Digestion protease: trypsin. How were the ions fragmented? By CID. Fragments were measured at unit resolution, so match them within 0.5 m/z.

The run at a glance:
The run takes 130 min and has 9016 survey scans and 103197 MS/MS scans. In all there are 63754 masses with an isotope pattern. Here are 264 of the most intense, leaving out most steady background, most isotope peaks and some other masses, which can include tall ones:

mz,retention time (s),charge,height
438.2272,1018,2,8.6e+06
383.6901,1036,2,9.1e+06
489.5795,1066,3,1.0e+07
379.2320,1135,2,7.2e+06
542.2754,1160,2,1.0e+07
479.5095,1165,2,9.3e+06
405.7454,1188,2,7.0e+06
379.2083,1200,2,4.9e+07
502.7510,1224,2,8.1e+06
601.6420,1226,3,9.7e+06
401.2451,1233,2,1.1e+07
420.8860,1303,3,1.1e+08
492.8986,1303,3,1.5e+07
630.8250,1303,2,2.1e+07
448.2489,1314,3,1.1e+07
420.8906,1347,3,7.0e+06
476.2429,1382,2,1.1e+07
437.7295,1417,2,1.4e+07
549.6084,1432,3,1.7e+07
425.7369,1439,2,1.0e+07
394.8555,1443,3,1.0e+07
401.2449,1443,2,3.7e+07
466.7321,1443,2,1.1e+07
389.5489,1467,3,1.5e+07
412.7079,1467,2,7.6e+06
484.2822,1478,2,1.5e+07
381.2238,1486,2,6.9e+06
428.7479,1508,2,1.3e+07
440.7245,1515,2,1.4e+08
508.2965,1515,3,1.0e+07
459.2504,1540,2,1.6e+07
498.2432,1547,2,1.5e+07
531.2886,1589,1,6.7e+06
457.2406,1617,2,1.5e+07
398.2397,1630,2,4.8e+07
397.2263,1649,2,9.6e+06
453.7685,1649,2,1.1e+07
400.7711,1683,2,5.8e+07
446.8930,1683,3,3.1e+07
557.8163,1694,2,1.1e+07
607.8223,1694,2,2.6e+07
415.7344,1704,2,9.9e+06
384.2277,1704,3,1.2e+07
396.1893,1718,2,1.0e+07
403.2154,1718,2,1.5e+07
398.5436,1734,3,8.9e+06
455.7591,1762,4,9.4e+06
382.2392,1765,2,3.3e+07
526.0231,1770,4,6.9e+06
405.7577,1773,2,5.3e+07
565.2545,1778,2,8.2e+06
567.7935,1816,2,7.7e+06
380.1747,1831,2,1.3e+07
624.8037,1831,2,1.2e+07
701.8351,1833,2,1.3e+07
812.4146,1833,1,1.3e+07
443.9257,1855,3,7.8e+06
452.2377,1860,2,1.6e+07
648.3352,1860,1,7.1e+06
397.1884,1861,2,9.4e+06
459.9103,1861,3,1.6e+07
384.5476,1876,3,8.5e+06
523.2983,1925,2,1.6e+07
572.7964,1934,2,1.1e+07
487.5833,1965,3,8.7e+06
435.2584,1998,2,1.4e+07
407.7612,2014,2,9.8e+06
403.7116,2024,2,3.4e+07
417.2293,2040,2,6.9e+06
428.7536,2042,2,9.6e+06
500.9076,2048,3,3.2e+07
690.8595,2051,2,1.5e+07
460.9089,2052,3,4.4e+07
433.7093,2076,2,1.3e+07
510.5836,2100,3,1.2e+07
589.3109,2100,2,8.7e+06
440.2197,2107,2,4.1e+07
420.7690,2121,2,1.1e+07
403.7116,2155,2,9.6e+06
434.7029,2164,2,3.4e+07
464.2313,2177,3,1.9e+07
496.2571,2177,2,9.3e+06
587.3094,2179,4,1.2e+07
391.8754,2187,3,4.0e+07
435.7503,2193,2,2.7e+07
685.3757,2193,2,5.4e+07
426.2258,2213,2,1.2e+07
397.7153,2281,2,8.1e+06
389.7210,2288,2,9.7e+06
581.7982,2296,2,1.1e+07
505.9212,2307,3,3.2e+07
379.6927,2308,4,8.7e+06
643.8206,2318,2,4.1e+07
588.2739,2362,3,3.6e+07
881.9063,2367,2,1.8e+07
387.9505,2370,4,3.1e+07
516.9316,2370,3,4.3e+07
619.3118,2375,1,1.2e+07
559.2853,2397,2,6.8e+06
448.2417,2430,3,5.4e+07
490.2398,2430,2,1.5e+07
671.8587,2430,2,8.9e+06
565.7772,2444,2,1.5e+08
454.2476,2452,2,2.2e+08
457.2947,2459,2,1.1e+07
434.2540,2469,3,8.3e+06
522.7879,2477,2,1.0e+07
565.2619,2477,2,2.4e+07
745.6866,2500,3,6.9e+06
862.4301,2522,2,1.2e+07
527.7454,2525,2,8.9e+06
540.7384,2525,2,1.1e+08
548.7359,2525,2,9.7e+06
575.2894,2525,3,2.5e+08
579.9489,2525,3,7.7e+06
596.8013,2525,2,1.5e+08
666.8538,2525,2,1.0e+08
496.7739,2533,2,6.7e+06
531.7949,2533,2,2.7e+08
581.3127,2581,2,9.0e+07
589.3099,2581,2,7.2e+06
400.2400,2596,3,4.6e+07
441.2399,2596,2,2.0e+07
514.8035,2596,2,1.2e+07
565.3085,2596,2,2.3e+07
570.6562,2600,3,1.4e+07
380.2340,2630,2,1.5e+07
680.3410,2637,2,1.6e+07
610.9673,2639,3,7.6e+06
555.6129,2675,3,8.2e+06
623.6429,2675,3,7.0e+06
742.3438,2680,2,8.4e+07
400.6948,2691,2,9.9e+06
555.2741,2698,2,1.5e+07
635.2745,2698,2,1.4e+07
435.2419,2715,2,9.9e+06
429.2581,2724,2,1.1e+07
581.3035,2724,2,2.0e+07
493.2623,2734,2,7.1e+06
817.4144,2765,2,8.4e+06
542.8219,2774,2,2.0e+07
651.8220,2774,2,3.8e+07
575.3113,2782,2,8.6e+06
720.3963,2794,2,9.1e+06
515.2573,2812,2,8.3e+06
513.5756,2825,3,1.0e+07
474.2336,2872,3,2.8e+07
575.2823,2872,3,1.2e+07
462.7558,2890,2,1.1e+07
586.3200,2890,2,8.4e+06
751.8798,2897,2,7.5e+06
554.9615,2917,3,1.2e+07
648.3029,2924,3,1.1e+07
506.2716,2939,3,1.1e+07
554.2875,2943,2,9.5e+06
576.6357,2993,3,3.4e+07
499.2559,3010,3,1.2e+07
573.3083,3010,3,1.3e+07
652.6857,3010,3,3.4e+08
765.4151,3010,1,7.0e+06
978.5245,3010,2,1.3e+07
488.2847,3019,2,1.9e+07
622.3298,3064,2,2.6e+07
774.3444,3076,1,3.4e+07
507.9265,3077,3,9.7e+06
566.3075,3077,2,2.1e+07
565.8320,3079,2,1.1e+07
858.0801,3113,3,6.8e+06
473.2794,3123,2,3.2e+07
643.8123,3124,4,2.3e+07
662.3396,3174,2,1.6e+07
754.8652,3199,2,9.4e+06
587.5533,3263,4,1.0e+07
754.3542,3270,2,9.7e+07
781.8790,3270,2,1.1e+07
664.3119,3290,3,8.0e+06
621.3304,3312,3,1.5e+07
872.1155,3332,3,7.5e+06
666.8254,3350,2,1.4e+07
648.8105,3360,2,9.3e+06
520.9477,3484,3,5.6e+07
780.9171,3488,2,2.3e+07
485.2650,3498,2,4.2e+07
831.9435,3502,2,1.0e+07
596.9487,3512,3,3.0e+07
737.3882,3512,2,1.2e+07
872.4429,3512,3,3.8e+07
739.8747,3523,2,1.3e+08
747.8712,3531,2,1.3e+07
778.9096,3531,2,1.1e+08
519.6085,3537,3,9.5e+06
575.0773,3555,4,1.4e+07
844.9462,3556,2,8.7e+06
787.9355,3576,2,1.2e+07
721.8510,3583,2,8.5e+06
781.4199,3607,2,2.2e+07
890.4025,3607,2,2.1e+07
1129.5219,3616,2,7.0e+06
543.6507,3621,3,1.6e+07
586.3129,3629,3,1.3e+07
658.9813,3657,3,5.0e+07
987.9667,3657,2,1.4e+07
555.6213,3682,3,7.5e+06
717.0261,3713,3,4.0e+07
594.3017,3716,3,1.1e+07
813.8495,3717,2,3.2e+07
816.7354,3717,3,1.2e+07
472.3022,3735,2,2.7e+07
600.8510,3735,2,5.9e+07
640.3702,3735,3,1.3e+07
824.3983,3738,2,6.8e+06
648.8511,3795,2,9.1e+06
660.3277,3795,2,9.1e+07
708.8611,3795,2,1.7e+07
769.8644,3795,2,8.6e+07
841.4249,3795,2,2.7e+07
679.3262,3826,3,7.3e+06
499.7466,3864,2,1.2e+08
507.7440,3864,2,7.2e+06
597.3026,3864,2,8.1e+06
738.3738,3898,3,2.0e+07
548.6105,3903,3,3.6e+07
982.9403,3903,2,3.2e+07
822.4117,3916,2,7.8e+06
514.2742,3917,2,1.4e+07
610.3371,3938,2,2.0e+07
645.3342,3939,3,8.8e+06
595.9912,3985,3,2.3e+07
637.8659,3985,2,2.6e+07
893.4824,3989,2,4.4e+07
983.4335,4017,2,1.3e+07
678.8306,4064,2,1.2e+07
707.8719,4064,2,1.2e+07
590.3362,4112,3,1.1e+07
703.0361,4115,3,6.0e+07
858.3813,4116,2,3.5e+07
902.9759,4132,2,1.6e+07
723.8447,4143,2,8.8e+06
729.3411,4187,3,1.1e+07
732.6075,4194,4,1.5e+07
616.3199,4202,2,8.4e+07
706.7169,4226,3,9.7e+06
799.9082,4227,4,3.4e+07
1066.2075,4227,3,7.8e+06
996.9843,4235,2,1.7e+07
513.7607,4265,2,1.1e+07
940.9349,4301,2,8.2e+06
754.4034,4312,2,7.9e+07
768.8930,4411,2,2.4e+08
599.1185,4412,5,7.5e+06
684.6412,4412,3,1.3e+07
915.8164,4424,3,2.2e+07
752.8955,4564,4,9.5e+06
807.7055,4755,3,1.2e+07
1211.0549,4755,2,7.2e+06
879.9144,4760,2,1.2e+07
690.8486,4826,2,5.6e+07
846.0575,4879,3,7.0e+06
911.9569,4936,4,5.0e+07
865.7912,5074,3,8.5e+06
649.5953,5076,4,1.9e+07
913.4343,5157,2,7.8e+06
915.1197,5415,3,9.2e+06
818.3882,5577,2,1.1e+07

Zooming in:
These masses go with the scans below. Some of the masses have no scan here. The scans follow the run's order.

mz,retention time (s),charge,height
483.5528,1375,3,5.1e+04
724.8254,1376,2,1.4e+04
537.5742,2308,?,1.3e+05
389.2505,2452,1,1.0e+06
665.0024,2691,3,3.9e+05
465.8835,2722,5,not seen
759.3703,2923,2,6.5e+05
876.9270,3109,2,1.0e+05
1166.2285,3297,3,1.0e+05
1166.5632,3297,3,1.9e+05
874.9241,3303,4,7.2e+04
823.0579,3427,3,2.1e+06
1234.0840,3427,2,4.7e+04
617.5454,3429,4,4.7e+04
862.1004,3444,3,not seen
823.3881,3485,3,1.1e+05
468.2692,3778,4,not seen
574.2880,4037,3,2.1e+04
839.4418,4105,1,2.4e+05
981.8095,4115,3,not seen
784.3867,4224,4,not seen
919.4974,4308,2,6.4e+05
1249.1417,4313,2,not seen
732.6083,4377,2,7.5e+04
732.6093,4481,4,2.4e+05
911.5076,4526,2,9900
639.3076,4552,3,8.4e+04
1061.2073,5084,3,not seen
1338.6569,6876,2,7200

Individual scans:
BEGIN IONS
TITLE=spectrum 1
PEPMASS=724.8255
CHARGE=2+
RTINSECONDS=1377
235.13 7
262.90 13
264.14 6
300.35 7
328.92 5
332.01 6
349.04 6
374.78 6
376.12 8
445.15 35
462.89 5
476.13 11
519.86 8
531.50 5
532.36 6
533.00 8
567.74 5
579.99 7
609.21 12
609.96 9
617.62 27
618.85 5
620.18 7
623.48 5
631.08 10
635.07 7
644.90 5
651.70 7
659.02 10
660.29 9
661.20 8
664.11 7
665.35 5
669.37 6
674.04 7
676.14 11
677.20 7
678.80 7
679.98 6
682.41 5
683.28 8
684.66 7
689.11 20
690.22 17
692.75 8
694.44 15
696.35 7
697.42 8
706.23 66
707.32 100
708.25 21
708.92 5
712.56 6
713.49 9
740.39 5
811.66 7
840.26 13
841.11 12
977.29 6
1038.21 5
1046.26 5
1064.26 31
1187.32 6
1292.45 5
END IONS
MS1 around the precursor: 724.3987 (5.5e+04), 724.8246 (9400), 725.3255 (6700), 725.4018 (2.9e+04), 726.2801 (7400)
Proposed peptide: VDAVSHMESSGSSR - 0.99
Annotated peaks: 332.01 is y3-NH3, 349.04 is y3, 476.13 is y5-NH3, 533.00 is y10^2, 609.21 is b6, 617.62 is y12^2, 740.39 is b7, 840.26 is y8, 977.29 is y9, 1046.26 is y10-H2O, 1064.26 is y10, 1187.32 is b12

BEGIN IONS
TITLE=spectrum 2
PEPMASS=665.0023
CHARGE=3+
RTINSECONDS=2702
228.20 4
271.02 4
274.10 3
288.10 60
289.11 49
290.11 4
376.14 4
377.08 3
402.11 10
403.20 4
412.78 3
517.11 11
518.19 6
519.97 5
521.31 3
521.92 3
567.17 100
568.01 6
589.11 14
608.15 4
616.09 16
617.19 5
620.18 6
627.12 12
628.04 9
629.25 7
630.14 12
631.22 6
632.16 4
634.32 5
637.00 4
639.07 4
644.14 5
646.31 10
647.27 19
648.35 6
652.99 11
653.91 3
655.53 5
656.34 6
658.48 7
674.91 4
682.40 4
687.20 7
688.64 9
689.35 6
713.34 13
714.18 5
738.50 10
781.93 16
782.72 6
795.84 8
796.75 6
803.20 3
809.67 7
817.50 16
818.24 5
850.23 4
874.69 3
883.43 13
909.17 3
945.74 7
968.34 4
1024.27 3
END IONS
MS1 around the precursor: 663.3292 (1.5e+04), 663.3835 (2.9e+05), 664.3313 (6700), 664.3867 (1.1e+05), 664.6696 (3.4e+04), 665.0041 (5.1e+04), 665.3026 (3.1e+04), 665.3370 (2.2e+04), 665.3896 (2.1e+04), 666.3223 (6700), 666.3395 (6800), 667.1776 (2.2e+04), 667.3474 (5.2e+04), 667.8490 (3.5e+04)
Proposed peptide: INMAHLC(cam)IAGSHAVN(deam)GVAR selected as M+1 - 0.90
Annotated peaks: 402.11 is y4, 403.20 is y4 M+1, 517.11 is y5, 567.17 is b5, 568.01 is b5 M+1, 589.11 is y17^3, 616.09 is y6, 617.19 is y6 M+1, 627.12 is y18^3, 652.99 is b12^2, 687.20 is y7, 688.64 is b13^2, 713.34 is y14^2, 738.50 is b14^2, 781.93 is y15^2, 795.84 is b15^2, 817.50 is y16^2, 883.43 is y17^2, 968.34 is y10, 1024.27 is b9

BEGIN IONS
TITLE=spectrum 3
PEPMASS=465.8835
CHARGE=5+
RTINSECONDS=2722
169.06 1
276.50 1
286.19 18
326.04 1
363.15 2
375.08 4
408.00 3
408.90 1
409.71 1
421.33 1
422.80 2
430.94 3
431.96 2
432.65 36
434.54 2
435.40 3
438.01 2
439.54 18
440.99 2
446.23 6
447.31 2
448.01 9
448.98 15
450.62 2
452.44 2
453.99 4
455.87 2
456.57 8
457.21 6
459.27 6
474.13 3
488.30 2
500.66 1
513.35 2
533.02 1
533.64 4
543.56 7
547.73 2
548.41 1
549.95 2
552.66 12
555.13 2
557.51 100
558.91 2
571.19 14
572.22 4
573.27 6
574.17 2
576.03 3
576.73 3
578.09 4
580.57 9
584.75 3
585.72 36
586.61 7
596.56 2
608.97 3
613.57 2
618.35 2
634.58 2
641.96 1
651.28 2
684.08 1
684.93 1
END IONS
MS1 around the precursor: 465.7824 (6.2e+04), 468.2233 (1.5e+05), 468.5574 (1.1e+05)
Proposed peptide: VPEVPKKPVIEEKPAIPVVEK - 0.95
Annotated peaks: 286.19 is y5^2, 375.08 is y3, 571.19 is y5, 572.22 is y5 M+1, 585.72 is b16^3, 608.97 is b11^2

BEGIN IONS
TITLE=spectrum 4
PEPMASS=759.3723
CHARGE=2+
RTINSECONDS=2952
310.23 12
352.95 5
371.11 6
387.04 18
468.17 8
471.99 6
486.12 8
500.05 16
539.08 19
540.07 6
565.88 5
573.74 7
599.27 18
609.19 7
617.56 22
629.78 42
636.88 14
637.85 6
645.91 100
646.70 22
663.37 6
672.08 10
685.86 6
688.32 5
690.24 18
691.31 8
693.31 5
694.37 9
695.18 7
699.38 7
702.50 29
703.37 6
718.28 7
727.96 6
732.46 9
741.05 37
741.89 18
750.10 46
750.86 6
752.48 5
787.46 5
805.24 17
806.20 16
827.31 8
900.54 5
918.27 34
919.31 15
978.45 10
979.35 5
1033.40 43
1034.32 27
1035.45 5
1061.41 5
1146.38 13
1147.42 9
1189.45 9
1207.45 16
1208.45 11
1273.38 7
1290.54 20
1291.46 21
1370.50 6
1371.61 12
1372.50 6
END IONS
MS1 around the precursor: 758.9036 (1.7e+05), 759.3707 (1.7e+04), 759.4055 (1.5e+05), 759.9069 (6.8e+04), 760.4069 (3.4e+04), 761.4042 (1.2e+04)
Proposed peptide: LLGSLDIDHN(deam)QYK selected as M+1 - 0.65 or LLGSLDIDHNQ(deam)YK selected as M+1 - 0.25
Annotated peaks, assuming the first: 310.23 is y2, 371.11 is b4, 573.74 is y9^2, 599.27 is b6, 636.88 is y11-H2O^2, 645.91 is y11^2, 690.24 is y5, 691.31 is y5 M+1, 693.31 is y12-H2O^2, 694.37 is b7-H2O, 702.50 is y12^2, 750.10 is precursor-H2O^2, 805.24 is y6, 827.31 is b8, 918.27 is y7, 919.31 is y7 M+1, 1033.40 is y8, 1034.32 is y8 M+1, 1061.41 is b10-H2O, 1146.38 is y9, 1147.42 is y9 M+1, 1189.45 is b11-H2O, 1207.45 is b11, 1208.45 is b11 M+1, 1290.54 is y11, 1370.50 is b12

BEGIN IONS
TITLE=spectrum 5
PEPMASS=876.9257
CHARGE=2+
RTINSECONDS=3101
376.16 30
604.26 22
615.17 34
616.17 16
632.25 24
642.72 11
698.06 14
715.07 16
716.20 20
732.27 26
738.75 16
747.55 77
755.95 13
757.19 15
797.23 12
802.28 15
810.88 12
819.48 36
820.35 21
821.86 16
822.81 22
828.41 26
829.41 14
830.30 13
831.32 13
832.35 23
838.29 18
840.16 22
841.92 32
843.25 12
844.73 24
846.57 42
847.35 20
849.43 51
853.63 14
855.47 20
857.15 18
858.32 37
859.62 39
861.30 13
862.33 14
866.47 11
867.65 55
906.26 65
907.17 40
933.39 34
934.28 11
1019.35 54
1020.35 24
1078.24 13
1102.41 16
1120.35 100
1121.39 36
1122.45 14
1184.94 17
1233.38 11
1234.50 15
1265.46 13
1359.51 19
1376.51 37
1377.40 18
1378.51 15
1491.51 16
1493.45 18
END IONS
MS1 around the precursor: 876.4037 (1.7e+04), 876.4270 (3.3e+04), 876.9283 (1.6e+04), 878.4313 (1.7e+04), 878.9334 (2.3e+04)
Proposed peptide: SGNPYITLSSQDIN(deam)NK selected as M+1 - 0.90
Annotated peaks: 376.16 is y3, 604.26 is y5, 615.17 is b6-NH3, 616.17 is b6-NH3 M+1, 632.25 is b6, 716.20 is b7-NH3, 732.27 is y6, 747.55 is y13^2, 802.28 is y7-NH3, 819.48 is y7, 820.35 is y7 M+1, 828.41 is b8-H2O, 829.41 is b8-H2O M+1, 846.57 is b8, 867.65 is precursor-H2O^2, 906.26 is y8, 907.17 is y8 M+1, 933.39 is b9, 934.28 is b9 M+1, 1019.35 is y9, 1102.41 is y10-H2O, 1120.35 is y10, 1121.39 is y10 M+1, 1233.38 is y11, 1359.51 is b13-NH3, 1376.51 is b13, 1377.40 is b13 M+1, 1491.51 is b14, 1493.45 is y13

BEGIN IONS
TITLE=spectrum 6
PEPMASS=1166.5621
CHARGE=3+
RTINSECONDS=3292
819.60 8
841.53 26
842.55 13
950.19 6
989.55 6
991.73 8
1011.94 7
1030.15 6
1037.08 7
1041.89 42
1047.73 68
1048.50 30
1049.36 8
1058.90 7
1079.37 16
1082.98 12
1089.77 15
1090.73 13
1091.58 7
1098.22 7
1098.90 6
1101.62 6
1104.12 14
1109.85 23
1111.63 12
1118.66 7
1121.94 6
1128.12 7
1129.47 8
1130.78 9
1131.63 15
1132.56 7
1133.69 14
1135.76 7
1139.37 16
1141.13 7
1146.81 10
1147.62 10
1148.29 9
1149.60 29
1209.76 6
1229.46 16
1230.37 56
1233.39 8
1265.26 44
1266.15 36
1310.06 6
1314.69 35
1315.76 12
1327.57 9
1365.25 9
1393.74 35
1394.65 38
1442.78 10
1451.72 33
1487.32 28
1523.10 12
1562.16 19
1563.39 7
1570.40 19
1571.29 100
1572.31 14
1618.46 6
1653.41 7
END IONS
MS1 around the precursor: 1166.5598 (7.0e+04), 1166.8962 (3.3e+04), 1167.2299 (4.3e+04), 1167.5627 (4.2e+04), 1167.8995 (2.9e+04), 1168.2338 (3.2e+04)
Proposed peptide: VAGEPAADGTVAC(cam)PC(cam)C(cam)QAPTRPQALSTNLQLSR selected as M+1 - 0.65
Annotated peaks: 841.53 is y15^2 or a10, 991.73 is y27^3, 1047.73 is y29^3, 1109.85 is y31^3, 1149.60 is y20^2, 1229.46 is y21^2, 1233.39 is b24^2, 1265.26 is y22^2, 1314.69 is y23^2, 1327.57 is y12, 1365.25 is y24^2, 1393.74 is y25^2, 1618.46 is b31^2

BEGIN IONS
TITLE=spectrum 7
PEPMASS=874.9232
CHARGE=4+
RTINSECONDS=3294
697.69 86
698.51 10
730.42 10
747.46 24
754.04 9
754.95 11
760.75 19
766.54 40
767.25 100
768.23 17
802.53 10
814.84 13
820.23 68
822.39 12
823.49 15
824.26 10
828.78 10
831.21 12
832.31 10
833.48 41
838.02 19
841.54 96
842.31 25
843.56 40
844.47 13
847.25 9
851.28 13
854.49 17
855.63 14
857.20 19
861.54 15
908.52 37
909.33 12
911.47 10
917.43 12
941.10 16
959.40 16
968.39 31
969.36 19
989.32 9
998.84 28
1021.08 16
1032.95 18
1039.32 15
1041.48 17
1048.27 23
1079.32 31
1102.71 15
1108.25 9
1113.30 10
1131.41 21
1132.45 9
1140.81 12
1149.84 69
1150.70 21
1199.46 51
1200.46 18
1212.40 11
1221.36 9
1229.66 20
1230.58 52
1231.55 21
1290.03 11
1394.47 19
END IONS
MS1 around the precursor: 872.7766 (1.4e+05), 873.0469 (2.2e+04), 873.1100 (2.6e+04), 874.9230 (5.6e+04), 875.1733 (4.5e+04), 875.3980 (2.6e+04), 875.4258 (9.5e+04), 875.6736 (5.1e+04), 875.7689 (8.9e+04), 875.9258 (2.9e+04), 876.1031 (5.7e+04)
Proposed peptide: VAGEPAADGTVAC(cam)PC(cam)C(cam)QAPTRPQALSTNLQLSR - 0.90
Annotated peaks: 730.42 is y6, 820.23 is y21^3, 831.21 is y7, 841.54 is y15^2, 851.28 is b10-H2O, 908.52 is b18^2, 941.10 is y17^2, 968.39 is b11, 969.36 is b11 M+1, 1021.08 is y18^2, 1039.32 is b12, 1102.71 is y10, 1149.84 is y20^2, 1199.46 is b13, 1200.46 is b13 M+1, 1229.66 is y21^2, 1230.58 is y11, 1231.55 is y11 M+1, 1290.03 is b25^2

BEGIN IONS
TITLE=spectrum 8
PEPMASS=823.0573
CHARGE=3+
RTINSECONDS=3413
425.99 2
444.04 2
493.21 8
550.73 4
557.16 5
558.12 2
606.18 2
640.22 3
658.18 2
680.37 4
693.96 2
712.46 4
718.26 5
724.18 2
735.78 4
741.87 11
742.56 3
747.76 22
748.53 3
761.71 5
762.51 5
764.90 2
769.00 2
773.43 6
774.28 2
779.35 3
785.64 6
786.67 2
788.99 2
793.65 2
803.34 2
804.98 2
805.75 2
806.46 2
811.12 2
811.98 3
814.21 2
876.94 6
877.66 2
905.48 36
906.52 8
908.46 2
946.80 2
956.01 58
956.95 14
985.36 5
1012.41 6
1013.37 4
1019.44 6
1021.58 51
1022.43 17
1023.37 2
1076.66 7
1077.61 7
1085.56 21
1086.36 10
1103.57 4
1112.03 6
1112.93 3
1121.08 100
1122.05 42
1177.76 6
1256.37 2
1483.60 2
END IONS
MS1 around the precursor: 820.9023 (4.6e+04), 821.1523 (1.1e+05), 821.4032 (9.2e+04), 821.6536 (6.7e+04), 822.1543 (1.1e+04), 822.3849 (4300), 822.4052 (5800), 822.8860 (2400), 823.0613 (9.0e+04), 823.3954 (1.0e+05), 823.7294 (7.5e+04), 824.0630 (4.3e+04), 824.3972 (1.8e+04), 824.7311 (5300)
Proposed peptide: ILAQMTGTEYMQDPDEEALRR - 0.90
Annotated peaks: 493.21 is y8^2, 550.73 is y9^2, 557.16 is b5, 558.12 is b5 M+1, 680.37 is y11^2, 741.87 is b13^2, 747.76 is y19^3, 773.43 is y6, 774.28 is y6 M+1, 876.94 is y14^2, 905.48 is y15^2, 956.01 is y16^2, 985.36 is y8, 1021.58 is y17^2, 1085.56 is y18^2, 1112.03 is y19-H2O^2, 1121.08 is y19^2, 1177.76 is y20^2

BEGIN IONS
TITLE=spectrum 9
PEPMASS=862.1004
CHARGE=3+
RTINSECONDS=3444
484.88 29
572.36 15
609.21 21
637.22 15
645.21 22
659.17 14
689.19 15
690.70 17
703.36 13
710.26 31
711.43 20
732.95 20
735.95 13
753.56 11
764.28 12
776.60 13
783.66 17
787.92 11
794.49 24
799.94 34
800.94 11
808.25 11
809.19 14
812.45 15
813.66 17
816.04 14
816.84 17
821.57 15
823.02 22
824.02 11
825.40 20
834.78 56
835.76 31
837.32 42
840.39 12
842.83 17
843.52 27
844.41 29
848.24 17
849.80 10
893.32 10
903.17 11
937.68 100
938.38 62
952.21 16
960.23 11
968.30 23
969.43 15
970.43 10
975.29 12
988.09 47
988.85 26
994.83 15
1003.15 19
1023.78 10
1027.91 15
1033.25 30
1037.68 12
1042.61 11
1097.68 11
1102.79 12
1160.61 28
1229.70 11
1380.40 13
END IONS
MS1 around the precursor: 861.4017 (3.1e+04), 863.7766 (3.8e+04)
Proposed peptide: DSPPLVTPPQSPPSSQPPAMTQAPR selected as M+1 - 0.65
Annotated peaks: 484.88 is y9^2, 572.36 is y5, 609.21 is b6, 703.36 is y6, 710.26 is b7, 732.95 is y14^2, 776.60 is y15^2, 808.25 is b16^2, 840.39 is y16^2, 937.68 is y18^2, 968.30 is y9, 969.43 is y9 M+1, 988.09 is y19^2, 1037.68 is y20^2

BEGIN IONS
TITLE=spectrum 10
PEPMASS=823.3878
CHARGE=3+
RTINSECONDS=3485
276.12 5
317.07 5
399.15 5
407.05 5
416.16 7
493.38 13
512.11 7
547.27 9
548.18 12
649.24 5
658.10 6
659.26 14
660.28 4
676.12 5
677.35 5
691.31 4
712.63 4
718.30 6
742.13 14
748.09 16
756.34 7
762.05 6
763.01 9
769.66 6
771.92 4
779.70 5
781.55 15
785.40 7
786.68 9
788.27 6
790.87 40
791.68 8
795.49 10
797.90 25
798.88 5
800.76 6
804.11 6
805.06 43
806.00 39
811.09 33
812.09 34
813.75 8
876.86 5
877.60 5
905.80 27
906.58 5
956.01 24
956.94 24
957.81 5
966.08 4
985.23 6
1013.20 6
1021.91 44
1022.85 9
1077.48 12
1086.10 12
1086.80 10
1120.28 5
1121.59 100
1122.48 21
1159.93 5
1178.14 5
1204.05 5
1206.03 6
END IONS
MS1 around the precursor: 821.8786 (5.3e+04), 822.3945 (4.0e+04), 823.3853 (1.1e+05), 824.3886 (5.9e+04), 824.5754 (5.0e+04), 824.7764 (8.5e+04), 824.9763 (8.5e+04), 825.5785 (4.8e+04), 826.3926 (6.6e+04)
Proposed peptide: ILAQ(deam)MTGTEYMQDPDEEALRR - 0.45 or ILAQMTGTEYMQ(deam)DPDEEALRR - 0.30
Positional isomers that this scan does not fully resolve.
Annotated peaks, assuming the first: 493.38 is y8^2, 659.26 is b6, 660.28 is b6 M+1, 742.13 is b13^2 or y19-H2O^3, 748.09 is y19^3, 762.05 is y12^2, 790.87 is b14^2, 876.86 is y14^2, 905.80 is y15^2, 956.01 is y16^2, 1021.91 is y17^2, 1086.10 is y18^2, 1121.59 is y19^2, 1178.14 is y20^2

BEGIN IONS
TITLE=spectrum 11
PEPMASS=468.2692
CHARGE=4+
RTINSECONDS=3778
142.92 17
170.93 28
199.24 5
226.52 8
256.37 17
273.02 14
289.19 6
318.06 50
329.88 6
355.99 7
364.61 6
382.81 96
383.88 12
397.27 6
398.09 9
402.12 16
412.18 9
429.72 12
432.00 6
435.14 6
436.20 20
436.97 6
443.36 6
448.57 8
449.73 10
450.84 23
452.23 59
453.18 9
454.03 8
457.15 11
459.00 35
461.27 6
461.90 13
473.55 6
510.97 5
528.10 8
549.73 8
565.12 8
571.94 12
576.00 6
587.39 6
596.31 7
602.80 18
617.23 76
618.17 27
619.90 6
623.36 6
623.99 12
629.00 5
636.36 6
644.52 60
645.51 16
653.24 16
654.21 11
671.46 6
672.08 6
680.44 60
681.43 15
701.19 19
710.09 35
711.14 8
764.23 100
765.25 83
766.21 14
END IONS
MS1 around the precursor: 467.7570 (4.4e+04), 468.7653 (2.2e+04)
Proposed peptide: RQLLNCLHIITLYNR - 0.95
Annotated peaks: 256.37 is b4^2, 289.19 is y2, 398.09 is b3, 436.20 is b11^3, 452.23 is y3, 453.18 is y3 M+1, 571.94 is y9^2, 602.80 is b10^2, 623.36 is y10^2, 644.52 is b11-H2O^2, 653.24 is b11^2, 680.44 is y11^2, 710.09 is b12^2

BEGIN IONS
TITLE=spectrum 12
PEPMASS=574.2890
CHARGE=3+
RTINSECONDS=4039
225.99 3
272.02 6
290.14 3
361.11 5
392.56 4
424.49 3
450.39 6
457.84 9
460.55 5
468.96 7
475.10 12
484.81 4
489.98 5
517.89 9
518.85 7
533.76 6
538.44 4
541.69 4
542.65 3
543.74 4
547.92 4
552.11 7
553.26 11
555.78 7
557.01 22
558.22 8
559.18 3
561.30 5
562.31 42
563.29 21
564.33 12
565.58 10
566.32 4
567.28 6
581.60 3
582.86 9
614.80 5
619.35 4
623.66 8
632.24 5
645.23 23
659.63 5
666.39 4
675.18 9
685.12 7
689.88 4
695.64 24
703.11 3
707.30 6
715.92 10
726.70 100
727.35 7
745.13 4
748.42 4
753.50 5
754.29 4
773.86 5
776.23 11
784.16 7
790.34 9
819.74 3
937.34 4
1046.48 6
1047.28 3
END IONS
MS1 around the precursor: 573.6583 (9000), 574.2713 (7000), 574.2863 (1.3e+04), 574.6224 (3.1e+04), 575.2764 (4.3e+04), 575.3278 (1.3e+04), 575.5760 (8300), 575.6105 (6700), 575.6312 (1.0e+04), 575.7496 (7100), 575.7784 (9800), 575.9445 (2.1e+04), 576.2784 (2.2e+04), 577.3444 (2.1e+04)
Proposed peptide: VDTAAVGAVFDISNADR - 0.99
Annotated peaks: 272.02 is y2-H2O, 361.11 is y3, 392.56 is b9^2, 475.10 is y4, 557.01 is b6, 562.31 is y5, 582.86 is y11^2, 632.24 is y12^2, 675.18 is y6, 685.12 is b8, 784.16 is b9, 790.34 is y7, 937.34 is y8, 1046.48 is b11, 1047.28 is b11 M+1

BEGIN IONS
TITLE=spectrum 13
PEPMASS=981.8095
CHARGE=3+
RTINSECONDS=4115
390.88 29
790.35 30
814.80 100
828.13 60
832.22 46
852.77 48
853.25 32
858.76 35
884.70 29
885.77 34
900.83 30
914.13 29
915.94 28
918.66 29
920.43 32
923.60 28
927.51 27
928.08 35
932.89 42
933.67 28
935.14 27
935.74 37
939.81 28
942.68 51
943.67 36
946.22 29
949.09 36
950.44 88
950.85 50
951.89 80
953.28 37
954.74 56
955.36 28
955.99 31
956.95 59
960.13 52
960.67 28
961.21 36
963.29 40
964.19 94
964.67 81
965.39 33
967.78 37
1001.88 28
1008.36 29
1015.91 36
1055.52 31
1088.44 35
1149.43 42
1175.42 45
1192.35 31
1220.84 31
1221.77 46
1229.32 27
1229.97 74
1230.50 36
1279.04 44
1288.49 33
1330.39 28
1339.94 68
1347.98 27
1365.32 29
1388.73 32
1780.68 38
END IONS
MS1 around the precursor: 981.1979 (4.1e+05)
Proposed peptide: AGHPFM(ox)WNQHLGYVLTC(cam)PSNLGTGLR selected as M+1 - 0.30 or AGHPFM(ox)WN(deam)QHLGYVLTC(cam)PSNLGTGLR - 0.05 or AGHPFM(ox)WNQ(deam)HLGYVLTC(cam)PSNLGTGLR - 0.05
Annotated peaks, assuming the first: 828.13 is b14^2, 884.70 is b15^2, 923.60 is b25^3, 935.14 is b16^2, 1175.42 is y11, 1220.84 is b21^2, 1288.49 is y12, 1330.39 is y23-H2O^2

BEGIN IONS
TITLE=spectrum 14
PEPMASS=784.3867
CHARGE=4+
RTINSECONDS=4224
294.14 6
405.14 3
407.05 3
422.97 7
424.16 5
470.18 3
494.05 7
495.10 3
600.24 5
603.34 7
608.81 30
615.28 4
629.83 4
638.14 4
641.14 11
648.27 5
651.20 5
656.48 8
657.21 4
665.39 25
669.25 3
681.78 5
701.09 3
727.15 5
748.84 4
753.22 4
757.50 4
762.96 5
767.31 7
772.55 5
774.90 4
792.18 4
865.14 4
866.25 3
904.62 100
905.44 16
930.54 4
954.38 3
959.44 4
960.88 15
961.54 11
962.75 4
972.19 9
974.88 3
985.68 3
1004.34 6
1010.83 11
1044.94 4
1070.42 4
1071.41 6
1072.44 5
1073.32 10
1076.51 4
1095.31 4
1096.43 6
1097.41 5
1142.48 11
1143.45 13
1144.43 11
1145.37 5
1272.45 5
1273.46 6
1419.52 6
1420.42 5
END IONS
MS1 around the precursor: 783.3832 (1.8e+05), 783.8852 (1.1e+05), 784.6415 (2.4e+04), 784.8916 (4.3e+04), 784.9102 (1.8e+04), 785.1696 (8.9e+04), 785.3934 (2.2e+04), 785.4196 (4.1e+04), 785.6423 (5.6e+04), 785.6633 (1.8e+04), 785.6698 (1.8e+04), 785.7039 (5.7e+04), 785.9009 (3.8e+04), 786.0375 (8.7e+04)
Proposed peptide: TGDLGDINAEQLPGREHLSEPGTREGQTR selected as M+1 - 0.30
Annotated peaks: 904.62 is y8, 1010.83 is y18^2, 1096.43 is b11-H2O

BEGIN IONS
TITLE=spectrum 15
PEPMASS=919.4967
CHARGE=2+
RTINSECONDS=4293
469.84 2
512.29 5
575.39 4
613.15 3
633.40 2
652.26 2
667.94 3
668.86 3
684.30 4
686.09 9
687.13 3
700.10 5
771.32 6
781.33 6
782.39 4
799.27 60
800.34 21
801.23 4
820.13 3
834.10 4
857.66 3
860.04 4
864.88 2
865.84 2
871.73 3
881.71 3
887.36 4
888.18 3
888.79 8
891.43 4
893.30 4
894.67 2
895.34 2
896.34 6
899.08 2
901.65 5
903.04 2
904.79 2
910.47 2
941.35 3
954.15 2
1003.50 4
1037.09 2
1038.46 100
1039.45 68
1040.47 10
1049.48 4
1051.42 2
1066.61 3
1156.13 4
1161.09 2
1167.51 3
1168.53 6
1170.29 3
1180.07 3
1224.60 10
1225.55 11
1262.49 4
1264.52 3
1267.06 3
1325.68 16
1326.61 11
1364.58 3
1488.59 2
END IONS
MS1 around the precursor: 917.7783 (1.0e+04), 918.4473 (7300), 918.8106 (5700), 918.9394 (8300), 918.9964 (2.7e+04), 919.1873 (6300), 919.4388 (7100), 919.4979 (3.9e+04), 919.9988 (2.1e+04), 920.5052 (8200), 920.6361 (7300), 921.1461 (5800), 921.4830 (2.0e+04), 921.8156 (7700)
Proposed peptide: LDVAITGEPPPTATWLR selected as M+1 - 0.90
Annotated peaks: 512.29 is b5, 652.26 is b7-H2O, 781.33 is b8-H2O, 799.27 is b8, 800.34 is b8 M+1, 896.34 is b9, 941.35 is y8, 1038.46 is y9, 1039.45 is y9 M+1, 1167.51 is y10, 1224.60 is y11, 1262.49 is b13, 1325.68 is y12, 1326.61 is y12 M+1

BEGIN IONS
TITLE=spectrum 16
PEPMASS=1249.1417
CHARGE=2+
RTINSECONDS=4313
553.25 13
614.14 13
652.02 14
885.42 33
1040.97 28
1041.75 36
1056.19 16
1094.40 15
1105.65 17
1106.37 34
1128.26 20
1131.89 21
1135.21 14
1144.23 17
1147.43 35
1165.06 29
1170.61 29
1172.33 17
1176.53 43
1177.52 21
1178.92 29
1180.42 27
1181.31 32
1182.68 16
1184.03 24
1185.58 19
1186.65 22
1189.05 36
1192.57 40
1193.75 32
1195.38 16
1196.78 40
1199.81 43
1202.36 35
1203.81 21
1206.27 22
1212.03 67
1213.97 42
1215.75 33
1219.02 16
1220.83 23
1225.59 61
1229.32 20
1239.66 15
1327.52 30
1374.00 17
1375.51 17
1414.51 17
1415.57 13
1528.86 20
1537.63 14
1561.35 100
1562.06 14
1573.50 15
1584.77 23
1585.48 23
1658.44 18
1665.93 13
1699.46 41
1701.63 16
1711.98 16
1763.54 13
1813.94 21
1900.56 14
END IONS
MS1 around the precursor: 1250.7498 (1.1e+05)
Proposed peptide: IGDVVLSIDGISAQGMTHLEAQNK selected as M+1 - 0.50
Annotated peaks: 1106.37 is y21^2, 1192.57 is y23^2, 1327.52 is y12, 1414.51 is y13, 1415.57 is y13 M+1, 1584.77 is y15

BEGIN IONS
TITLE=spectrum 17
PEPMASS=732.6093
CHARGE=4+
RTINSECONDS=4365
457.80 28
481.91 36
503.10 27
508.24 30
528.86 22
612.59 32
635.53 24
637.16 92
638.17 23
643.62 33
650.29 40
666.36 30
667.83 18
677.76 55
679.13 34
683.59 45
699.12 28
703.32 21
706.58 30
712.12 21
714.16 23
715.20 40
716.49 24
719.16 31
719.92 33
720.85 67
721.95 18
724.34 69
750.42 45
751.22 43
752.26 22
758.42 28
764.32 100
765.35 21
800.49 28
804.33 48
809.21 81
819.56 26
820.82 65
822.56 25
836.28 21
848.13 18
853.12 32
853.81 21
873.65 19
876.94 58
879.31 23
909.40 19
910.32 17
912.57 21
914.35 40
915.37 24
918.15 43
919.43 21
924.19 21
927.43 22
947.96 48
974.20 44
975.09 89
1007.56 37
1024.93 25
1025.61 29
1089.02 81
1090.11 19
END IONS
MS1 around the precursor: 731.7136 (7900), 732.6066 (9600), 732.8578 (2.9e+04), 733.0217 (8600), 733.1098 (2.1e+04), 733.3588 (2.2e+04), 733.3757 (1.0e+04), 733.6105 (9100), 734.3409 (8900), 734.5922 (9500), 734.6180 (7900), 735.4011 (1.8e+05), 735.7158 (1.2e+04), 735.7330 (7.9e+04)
Proposed peptide: HPN(deam)GTQETILLNHTFNETQIEWFR selected as M+1 - 0.45 or HPNGTQETILLNHTFNETQ(deam)IEWFR selected as M+1 - 0.10
Annotated peaks, assuming the first: 508.24 is y3 or b5, 612.59 is y14^3, 637.16 is y4, 638.17 is y4 M+1, 650.29 is y15^3 or b17^3, 750.42 is y5, 804.33 is y12^2, 853.12 is b15^2, 918.15 is y14^2, 1024.93 is b18^2, 1089.02 is b19^2

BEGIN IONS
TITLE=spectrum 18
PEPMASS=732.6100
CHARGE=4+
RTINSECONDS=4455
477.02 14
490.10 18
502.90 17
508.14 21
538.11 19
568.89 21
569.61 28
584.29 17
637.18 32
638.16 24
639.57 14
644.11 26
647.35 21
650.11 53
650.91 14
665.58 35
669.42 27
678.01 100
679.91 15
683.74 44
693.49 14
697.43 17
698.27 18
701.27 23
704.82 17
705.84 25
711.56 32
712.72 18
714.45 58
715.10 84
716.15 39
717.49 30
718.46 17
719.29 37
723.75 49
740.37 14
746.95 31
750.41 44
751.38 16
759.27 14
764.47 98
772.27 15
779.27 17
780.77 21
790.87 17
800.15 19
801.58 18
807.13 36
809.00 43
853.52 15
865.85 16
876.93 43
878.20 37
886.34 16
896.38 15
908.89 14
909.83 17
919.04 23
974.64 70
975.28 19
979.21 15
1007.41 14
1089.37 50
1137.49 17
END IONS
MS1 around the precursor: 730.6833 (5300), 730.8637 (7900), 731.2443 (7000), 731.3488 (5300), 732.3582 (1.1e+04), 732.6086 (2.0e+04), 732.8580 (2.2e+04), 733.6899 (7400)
Proposed peptide: HPNGTQETILLN(deam)HTFNETQIEWFR selected as M+1 - 0.30 or HPNGTQETILLNHTFN(deam)ETQIEWFR selected as M+1 - 0.20
Annotated peaks, assuming the first: 508.14 is y3, 637.18 is y4, 650.11 is b17^3, 683.74 is b18^3, 750.41 is y5, 751.38 is y5 M+1, 764.47 is b7 or b20^3, 779.27 is b14^2, 807.13 is b21^3, 878.20 is y6, 974.64 is b17^2, 975.28 is y15^2, 1089.37 is b19^2

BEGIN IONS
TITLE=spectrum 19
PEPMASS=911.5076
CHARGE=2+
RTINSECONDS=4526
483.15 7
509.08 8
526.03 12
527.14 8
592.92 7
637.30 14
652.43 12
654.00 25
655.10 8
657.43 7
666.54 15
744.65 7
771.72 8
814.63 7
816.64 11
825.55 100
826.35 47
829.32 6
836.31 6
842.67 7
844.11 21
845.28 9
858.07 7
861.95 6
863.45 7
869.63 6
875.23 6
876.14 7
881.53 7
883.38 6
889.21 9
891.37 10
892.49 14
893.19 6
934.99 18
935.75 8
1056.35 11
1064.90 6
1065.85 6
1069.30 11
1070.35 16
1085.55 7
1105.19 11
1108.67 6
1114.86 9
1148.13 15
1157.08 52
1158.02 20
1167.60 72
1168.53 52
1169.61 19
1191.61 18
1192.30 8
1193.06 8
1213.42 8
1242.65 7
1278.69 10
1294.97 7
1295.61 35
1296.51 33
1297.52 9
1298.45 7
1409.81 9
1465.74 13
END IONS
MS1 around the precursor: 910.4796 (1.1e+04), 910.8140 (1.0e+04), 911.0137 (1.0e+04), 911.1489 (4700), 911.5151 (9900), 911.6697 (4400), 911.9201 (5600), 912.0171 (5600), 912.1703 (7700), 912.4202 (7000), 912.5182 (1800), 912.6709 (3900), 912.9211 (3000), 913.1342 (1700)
Proposed peptide: unknown

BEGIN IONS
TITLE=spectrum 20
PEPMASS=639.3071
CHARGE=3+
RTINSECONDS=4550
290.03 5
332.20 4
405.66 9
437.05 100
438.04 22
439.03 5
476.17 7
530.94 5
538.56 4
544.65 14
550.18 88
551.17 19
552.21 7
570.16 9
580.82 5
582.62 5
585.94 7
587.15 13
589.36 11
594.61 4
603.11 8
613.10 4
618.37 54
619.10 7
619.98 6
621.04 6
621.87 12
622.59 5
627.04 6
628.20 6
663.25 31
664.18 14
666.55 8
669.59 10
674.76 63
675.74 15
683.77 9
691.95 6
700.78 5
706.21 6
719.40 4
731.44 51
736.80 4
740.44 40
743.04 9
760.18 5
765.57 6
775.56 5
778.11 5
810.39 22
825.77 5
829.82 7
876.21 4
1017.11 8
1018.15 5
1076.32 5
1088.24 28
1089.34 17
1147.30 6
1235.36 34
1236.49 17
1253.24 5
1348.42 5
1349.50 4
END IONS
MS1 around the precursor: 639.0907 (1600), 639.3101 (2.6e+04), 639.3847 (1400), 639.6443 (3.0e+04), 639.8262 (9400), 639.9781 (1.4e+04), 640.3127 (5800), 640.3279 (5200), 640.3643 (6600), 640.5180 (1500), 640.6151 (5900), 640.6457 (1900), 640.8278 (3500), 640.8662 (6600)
Proposed peptide: EQQ(deam)EDFKEAFLLFDR - 0.65 or EQ(deam)QEDFKEAFLLFDR - 0.35
Positional isomers that this scan does not fully resolve.
Annotated peaks, assuming the first: 290.03 is y2, 332.20 is y5^2, 405.66 is y6^2, 437.05 is y3, 438.04 is y3 M+1, 544.65 is b9-H2O^2, 550.18 is y4, 551.17 is y4 M+1, 570.16 is y9^2, 613.10 is b5-H2O, 618.37 is b10-H2O^2, 663.25 is y5, 664.18 is y5 M+1, 674.76 is b11-H2O^2, 683.77 is b11^2, 700.78 is y11^2, 731.44 is b12-H2O^2, 740.44 is b12^2, 760.18 is b6-H2O, 765.57 is y12^2, 778.11 is b6, 810.39 is y6, 829.82 is y13^2, 1088.24 is b9-H2O, 1089.34 is b9-H2O M+1, 1235.36 is b10-H2O, 1236.49 is b10-H2O M+1, 1253.24 is b10

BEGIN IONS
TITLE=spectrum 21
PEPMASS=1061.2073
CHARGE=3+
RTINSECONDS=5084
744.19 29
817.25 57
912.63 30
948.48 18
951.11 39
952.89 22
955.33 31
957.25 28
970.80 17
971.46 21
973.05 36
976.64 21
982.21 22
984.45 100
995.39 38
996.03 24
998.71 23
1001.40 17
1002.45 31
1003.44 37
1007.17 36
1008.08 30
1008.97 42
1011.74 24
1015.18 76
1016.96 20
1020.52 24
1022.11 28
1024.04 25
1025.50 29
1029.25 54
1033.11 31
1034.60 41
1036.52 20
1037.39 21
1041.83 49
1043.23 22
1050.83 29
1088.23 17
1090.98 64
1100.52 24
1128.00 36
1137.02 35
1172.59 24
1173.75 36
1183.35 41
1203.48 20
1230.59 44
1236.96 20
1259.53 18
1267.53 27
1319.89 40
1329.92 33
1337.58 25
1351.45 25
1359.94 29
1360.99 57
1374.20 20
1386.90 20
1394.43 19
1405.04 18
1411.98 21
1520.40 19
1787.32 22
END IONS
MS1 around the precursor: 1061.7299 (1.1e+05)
Proposed peptide: ENLQNYNLVTDTPLYVTAVQSGINASEVK selected as M+1 - 0.40
Annotated peaks: 817.25 is y8, 971.46 is b8-H2O, 1025.50 is b18^2, 1172.59 is b10-NH3, 1173.75 is b21-H2O^2, 1267.53 is b23^2, 1351.45 is b25-H2O^2

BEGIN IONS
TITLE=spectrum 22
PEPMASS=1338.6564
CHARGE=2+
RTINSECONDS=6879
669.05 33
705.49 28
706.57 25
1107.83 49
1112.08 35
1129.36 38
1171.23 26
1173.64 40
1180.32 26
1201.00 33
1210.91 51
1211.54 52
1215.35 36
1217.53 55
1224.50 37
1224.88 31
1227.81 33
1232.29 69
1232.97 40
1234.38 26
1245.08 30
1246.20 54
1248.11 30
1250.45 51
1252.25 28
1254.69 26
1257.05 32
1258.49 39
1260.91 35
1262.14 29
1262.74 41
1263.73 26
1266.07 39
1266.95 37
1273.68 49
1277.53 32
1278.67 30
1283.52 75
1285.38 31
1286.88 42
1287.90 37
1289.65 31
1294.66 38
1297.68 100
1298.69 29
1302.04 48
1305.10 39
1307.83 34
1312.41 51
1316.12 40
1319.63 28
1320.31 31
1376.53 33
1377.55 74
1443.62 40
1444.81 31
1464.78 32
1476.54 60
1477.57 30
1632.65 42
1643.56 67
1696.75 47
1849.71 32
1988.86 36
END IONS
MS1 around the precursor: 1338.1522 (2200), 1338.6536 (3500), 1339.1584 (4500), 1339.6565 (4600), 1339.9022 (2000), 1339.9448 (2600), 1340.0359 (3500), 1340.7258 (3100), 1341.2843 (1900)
Proposed peptide: IMTMVDPNAAGVVTFQ(deam)AFIDFMTR - 0.20 or PNLALPEETFVSGPQYQHTKC(cam)MK selected as M+1 - 0.20
More than one peptide fits the precursor and some of the fragments.
Annotated peaks, assuming the first: 669.05 is y5, 1129.36 is y9, 1377.55 is y11, 1476.54 is y12, 1477.57 is y12 M+1, 1632.65 is y14

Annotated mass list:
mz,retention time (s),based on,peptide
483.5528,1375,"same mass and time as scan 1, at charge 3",VDAVSHMESSGSSR
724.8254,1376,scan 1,VDAVSHMESSGSSR
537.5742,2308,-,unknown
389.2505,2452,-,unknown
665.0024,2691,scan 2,INMAHLC(cam)IAGSHAVN(deam)GVAR selected as M+1
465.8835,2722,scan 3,VPEVPKKPVIEEKPAIPVVEK
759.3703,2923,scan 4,LLGSLDIDHN(deam)QYK selected as M+1 (uncertain)
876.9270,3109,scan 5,SGNPYITLSSQDIN(deam)NK selected as M+1
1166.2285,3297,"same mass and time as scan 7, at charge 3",VAGEPAADGTVAC(cam)PC(cam)C(cam)QAPTRPQALSTNLQLSR
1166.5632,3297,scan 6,VAGEPAADGTVAC(cam)PC(cam)C(cam)QAPTRPQALSTNLQLSR selected as M+1 (uncertain)
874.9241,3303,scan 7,VAGEPAADGTVAC(cam)PC(cam)C(cam)QAPTRPQALSTNLQLSR
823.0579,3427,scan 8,ILAQMTGTEYMQDPDEEALRR
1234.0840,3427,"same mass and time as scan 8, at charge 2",ILAQMTGTEYMQDPDEEALRR
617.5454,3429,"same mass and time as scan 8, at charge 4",ILAQMTGTEYMQDPDEEALRR
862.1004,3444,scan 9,DSPPLVTPPQSPPSSQPPAMTQAPR selected as M+1 (uncertain)
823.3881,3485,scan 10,ILAQ(deam)MTGTEYMQDPDEEALRR (only a guess)
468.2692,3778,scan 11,RQLLNCLHIITLYNR
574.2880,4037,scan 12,VDTAAVGAVFDISNADR
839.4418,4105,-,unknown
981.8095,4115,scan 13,AGHPFM(ox)WNQHLGYVLTC(cam)PSNLGTGLR selected as M+1 (only a guess)
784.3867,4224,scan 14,TGDLGDINAEQLPGREHLSEPGTREGQTR selected as M+1 (only a guess)
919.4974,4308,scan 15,LDVAITGEPPPTATWLR selected as M+1
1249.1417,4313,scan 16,IGDVVLSIDGISAQGMTHLEAQNK selected as M+1 (only a guess)
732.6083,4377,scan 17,HPN(deam)GTQETILLNHTFNETQIEWFR selected as M+1 (only a guess)
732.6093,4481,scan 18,HPNGTQETILLN(deam)HTFNETQIEWFR selected as M+1 (only a guess)
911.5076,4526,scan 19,unknown
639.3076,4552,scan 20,EQQ(deam)EDFKEAFLLFDR (site uncertain)
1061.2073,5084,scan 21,ENLQNYNLVTDTPLYVTAVQSGINASEVK selected as M+1 (only a guess)
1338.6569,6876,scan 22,IMTMVDPNAAGVVTFQ(deam)AFIDFMTR (only a guess)